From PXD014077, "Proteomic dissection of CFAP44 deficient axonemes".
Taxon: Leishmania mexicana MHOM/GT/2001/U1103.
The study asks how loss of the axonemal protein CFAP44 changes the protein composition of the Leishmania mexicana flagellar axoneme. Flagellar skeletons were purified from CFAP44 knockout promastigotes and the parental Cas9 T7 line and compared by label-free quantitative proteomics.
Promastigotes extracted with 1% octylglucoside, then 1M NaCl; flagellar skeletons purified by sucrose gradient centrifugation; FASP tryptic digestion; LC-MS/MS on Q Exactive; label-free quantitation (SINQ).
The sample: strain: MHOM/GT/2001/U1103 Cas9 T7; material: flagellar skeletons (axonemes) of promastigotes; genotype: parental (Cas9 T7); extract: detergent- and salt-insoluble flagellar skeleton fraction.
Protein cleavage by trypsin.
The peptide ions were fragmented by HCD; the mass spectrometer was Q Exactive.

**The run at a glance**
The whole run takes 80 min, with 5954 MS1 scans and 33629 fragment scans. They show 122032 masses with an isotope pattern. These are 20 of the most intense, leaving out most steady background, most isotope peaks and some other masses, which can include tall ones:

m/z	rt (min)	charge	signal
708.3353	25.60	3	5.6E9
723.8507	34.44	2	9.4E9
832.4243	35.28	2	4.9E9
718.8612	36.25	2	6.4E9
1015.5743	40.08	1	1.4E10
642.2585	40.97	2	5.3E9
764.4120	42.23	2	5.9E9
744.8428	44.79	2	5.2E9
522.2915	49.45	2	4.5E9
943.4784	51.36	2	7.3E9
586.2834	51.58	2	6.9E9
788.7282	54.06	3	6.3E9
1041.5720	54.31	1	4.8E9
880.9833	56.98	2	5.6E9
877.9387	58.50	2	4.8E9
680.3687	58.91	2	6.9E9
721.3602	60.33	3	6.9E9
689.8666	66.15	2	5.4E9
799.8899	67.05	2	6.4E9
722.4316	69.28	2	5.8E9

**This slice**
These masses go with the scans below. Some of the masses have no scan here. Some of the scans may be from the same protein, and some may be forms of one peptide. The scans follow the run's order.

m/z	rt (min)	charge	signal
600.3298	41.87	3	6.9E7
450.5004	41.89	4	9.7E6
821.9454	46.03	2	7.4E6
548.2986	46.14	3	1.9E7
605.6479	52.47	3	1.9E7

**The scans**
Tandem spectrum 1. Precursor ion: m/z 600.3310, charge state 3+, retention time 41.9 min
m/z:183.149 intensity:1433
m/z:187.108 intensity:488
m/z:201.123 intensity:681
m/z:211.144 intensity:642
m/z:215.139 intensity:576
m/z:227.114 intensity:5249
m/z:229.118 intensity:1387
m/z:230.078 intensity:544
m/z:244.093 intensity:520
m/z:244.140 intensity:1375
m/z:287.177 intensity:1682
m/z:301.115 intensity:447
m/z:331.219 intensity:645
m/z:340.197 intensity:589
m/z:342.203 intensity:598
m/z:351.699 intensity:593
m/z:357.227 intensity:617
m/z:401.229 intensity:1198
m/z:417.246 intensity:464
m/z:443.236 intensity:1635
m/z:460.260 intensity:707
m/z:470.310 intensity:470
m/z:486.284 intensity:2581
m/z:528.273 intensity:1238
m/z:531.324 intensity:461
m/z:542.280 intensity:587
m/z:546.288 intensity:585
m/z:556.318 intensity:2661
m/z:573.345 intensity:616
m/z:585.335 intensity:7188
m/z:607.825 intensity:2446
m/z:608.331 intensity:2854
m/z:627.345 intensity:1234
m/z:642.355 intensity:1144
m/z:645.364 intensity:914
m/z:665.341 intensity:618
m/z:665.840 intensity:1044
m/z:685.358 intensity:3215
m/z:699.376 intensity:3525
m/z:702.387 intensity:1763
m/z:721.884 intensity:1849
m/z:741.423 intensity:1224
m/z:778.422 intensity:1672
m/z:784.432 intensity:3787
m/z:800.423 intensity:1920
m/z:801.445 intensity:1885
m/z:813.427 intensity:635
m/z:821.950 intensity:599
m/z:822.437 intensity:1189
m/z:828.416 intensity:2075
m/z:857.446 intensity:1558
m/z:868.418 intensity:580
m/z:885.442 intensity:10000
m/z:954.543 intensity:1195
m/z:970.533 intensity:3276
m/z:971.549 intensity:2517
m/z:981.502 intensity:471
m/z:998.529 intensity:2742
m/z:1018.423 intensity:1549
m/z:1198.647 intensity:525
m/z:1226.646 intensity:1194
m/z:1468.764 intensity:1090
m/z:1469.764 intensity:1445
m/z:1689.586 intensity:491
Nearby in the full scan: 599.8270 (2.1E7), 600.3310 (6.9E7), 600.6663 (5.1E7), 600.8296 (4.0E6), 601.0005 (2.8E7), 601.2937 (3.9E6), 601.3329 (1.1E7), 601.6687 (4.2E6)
Explained peaks: 331.219 is y_2 +RR, 460.260 is y_3 +E, 573.345 is y_4 +I, 287.177 is y_4++, 702.387 is y_5 +E, 351.699 is y_5++, 801.445 is y_6 +V, 401.229 is y_6++, 971.549 is y_8 +GI, 486.284 is y_8++, 607.825 is y_10++ +NE, 665.341 is y_11++ +D, 721.884 is y_12++ +L, 778.422 is y_13++ +L, 244.140 is b_2 +SR, 357.227 is b_3 +L, 470.310 is b_4 +L, 585.335 is b_5 +D, 699.376 is b_6 +N, 828.416 is b_7 +E, 885.442 is b_8 +G, 998.529 is b_9 +I, 1226.646 is b_11 +VE, 1468.764 is b_13 +IE, 443.236 is y_3-NH3, 556.318 is y_4-NH3, 685.358 is y_5-NH3, 784.432 is y_6-NH3, 954.543 is y_8-NH3, 227.114 is b_2-NH3, 340.197 is b_3-NH3, 868.418 is b_8-NH3, 981.502 is b_9-NH3, 800.423 is a_7, 857.446 is a_8, 970.533 is a_9, 201.123 is int(LD-CO), 229.118 is int(LD), 230.078 is int(DN), 244.093 is int(NE), 301.115 is int(NEG), 342.203 is int(LLD), 528.273 is int(EIER), 608.331 is y_10++ iso1, 1469.764 is b_13 iso1
Putative peptide: SRLLDNEGIVEIERR
Estimated confidence: 0.99
Alternatives: nothing close

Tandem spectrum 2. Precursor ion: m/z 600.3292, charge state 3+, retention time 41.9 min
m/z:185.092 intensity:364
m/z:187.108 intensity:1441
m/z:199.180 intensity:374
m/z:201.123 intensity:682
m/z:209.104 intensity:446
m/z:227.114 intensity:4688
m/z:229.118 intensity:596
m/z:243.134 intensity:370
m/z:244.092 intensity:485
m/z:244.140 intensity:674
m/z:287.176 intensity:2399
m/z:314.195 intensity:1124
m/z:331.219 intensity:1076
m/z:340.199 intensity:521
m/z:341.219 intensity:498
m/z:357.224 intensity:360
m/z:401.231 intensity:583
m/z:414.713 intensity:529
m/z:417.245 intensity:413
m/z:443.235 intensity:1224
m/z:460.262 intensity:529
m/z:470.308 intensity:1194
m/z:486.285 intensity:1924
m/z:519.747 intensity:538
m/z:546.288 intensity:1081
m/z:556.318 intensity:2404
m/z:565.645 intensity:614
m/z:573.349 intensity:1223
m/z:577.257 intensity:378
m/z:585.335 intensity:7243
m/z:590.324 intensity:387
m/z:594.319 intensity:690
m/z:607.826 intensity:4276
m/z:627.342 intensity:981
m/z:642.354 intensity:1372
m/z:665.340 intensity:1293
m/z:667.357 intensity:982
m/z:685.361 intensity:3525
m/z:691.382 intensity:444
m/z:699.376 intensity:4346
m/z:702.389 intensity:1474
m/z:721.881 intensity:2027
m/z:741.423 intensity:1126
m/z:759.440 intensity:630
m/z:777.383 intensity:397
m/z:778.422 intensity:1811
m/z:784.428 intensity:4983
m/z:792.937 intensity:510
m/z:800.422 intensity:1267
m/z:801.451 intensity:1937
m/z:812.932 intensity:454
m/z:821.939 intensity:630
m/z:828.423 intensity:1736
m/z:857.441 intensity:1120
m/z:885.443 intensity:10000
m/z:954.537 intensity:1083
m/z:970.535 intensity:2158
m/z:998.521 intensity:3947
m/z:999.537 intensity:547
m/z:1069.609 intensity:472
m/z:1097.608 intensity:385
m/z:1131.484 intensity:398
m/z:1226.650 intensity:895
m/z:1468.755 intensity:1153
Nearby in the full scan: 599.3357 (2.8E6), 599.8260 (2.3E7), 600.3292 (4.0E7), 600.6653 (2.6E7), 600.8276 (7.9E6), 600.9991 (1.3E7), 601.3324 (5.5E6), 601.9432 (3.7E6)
The same precursor as scan 1 and at about the same time. Shared peaks include scan 1's y_5, y_6, y_6++, y_8++, y_10++, y_11++, y_12++ and y_13++.
Explained peaks: 331.219 is y_2 +RR, 460.262 is y_3 +E, 573.349 is y_4 +I, 287.176 is y_4++, 702.389 is y_5 +E, 801.451 is y_6 +V, 401.231 is y_6++, 486.285 is y_8++ +GI, 607.826 is y_10++ +NE, 665.340 is y_11++ +D, 721.881 is y_12++ +L, 778.422 is y_13++ +L, 244.140 is b_2 +SR, 357.224 is b_3 +L, 470.308 is b_4 +L, 585.335 is b_5 +D, 699.376 is b_6 +N, 828.423 is b_7 +E, 414.713 is b_7++, 885.443 is b_8 +G, 998.521 is b_9 +I, 1468.755 is b_13, 812.932 is b_14++ +R, 314.195 is y_2-NH3, 443.235 is y_3-NH3, 556.318 is y_4-NH3, 685.361 is y_5-NH3, 784.428 is y_6-NH3, 954.537 is y_8-NH3, 227.114 is b_2-NH3, 340.199 is b_3-NH3, 800.422 is a_7, 857.441 is a_8, 970.535 is a_9, 594.319 is parent-H2O+++, 201.123 is int(LD-CO), 229.118 is int(LD), 243.134 is int(EI), 244.092 is int(NE)
Putative peptide: SRLLDNEGIVEIERR
Estimated confidence: 0.99
Alternatives: nothing close

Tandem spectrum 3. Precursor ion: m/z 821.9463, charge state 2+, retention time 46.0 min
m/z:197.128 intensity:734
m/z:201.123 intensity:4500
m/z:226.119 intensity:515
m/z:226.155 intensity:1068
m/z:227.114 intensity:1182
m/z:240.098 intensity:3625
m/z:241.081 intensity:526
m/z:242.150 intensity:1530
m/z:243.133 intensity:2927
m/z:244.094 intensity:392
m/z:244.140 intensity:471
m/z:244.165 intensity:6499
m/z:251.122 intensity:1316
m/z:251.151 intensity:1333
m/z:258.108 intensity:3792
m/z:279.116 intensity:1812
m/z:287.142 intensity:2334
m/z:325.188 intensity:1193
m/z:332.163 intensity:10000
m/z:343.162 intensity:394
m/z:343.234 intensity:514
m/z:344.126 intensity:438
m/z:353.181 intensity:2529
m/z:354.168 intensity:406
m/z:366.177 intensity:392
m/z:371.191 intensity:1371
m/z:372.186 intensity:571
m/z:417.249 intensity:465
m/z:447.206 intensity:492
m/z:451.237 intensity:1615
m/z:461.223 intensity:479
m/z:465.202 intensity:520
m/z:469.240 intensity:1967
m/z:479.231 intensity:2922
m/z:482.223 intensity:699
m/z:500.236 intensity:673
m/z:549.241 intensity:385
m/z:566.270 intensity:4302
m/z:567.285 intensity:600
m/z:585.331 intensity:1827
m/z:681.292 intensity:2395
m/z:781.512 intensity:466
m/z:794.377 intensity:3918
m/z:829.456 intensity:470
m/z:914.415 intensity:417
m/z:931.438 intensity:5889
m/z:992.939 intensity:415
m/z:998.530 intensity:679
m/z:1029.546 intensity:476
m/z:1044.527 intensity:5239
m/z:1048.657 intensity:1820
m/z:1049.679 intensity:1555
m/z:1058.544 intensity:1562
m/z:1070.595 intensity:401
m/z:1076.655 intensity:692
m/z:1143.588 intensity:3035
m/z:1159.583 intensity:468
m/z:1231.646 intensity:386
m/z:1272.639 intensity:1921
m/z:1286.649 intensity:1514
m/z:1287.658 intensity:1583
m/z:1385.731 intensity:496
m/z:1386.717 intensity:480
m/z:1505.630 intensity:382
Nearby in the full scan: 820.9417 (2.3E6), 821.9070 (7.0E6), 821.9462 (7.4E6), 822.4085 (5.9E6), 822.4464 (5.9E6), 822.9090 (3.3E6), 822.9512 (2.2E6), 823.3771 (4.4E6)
Relative to scan 2, the neutral mass is about 156.09 Da lighter. Recurring here: that scan's b_2, b_5 and b_9.
Explained peaks: 417.249 is y_3 +IER, 1058.544 is y_9, 1286.649 is y_11 +LD, 244.140 is b_2 +SR, 585.331 is b_5 +LLD, 998.530 is b_9, 227.114 is b_2-NH3, 1287.658 is y_11 iso1
Putative peptide: SRLLDNEGIVEIER
Estimated confidence: 0.90
Alternatives: nothing close
Likely interfering peptide: EQLEVLHIDNNYR/2 at m/z 821.91, with 258.108 is b_2, 371.191 is b_3, 500.236 is b_4, 566.270 is y_4, 681.292 is y_5, 794.377 is y_6, 931.438 is y_7, 1044.527 is y_8, 1143.588 is y_9, 1272.639 is y_10

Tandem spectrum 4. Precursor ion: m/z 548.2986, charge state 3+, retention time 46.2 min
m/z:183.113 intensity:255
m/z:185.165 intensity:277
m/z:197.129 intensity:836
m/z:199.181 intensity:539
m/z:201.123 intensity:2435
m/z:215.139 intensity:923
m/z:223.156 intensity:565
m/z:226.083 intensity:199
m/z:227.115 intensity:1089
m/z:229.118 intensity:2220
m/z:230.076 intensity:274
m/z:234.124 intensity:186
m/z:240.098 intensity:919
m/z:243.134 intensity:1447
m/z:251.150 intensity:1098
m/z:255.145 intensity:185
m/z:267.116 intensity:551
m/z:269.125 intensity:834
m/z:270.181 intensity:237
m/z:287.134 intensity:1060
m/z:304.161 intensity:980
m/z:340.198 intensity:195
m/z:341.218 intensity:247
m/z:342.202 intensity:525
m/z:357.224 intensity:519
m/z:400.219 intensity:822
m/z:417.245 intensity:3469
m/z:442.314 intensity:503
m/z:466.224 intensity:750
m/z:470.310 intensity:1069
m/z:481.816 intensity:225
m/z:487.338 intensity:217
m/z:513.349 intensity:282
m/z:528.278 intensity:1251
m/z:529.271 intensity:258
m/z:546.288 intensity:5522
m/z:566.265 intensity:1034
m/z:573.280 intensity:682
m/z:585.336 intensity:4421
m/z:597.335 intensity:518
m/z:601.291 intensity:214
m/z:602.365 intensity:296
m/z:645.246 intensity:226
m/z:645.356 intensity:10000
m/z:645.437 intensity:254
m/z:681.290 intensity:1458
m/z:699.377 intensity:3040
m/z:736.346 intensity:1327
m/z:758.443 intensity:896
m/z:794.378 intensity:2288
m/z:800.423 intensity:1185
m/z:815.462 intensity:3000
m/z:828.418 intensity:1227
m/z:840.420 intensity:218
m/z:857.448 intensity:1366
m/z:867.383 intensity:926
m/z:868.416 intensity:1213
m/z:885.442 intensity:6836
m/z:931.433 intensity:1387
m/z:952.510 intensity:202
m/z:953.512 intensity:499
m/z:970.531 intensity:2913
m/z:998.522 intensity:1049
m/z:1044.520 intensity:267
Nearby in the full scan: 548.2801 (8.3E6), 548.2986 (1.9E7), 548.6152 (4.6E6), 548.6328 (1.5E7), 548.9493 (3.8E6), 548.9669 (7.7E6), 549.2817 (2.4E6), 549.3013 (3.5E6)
Same neutral mass as scan 3, at another charge and at about the same time. Recurring here: scan 3's b_5, b_9 and y_3.
Explained peaks: 304.161 is y_2 +ER, 417.245 is y_3 +I, 546.288 is y_4 +E, 645.356 is y_5 +V, 758.443 is y_6 +I, 815.462 is y_7 +G, 357.224 is b_3 +SRL, 470.310 is b_4 +L, 585.336 is b_5 +D, 699.377 is b_6 +N, 828.418 is b_7 +E, 885.442 is b_8 +G, 998.522 is b_9 +I, 287.134 is y_2-NH3, 400.219 is y_3-NH3, 528.278 is y_4-H2O, 227.115 is b_2-NH3, 340.198 is b_3-NH3, 868.416 is b_8-NH3, 442.314 is a_4, 800.423 is a_7, 857.448 is a_8, 970.531 is a_9, 201.123 is int(LD-CO), 215.139 is int(EI-CO), 229.118 is int(LD), 230.076 is int(DN), 243.134 is int(EI), 270.181 is int(GIV), 342.202 is int(LLD)
Putative peptide: SRLLDNEGIVEIER
Estimated confidence: 0.99
Alternatives: nothing close
Likely interfering peptide: EQLEVLHIDNNYR/3 at m/z 548.28, with 566.265 is y_4, 681.290 is y_5, 794.378 is y_6, 931.433 is y_7, 1044.520 is y_8

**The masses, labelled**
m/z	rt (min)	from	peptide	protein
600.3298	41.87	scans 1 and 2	SRLLDNEGIVEIERR	DUF4139 domain-containing protein (E9ALL3)
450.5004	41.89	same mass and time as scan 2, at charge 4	SRLLDNEGIVEIERR	DUF4139 domain-containing protein (E9ALL3)
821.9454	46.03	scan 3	SRLLDNEGIVEIER	DUF4139 domain-containing protein (E9ALL3)
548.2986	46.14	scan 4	SRLLDNEGIVEIER	DUF4139 domain-containing protein (E9ALL3)
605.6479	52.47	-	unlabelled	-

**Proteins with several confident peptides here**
- Scans 1, 2, 3 and 4: 2 peptides of DUF4139 domain-containing protein (LMXM_08_29_2100, E9ALL3). These scans cover residues 600-614 of its 640 residues.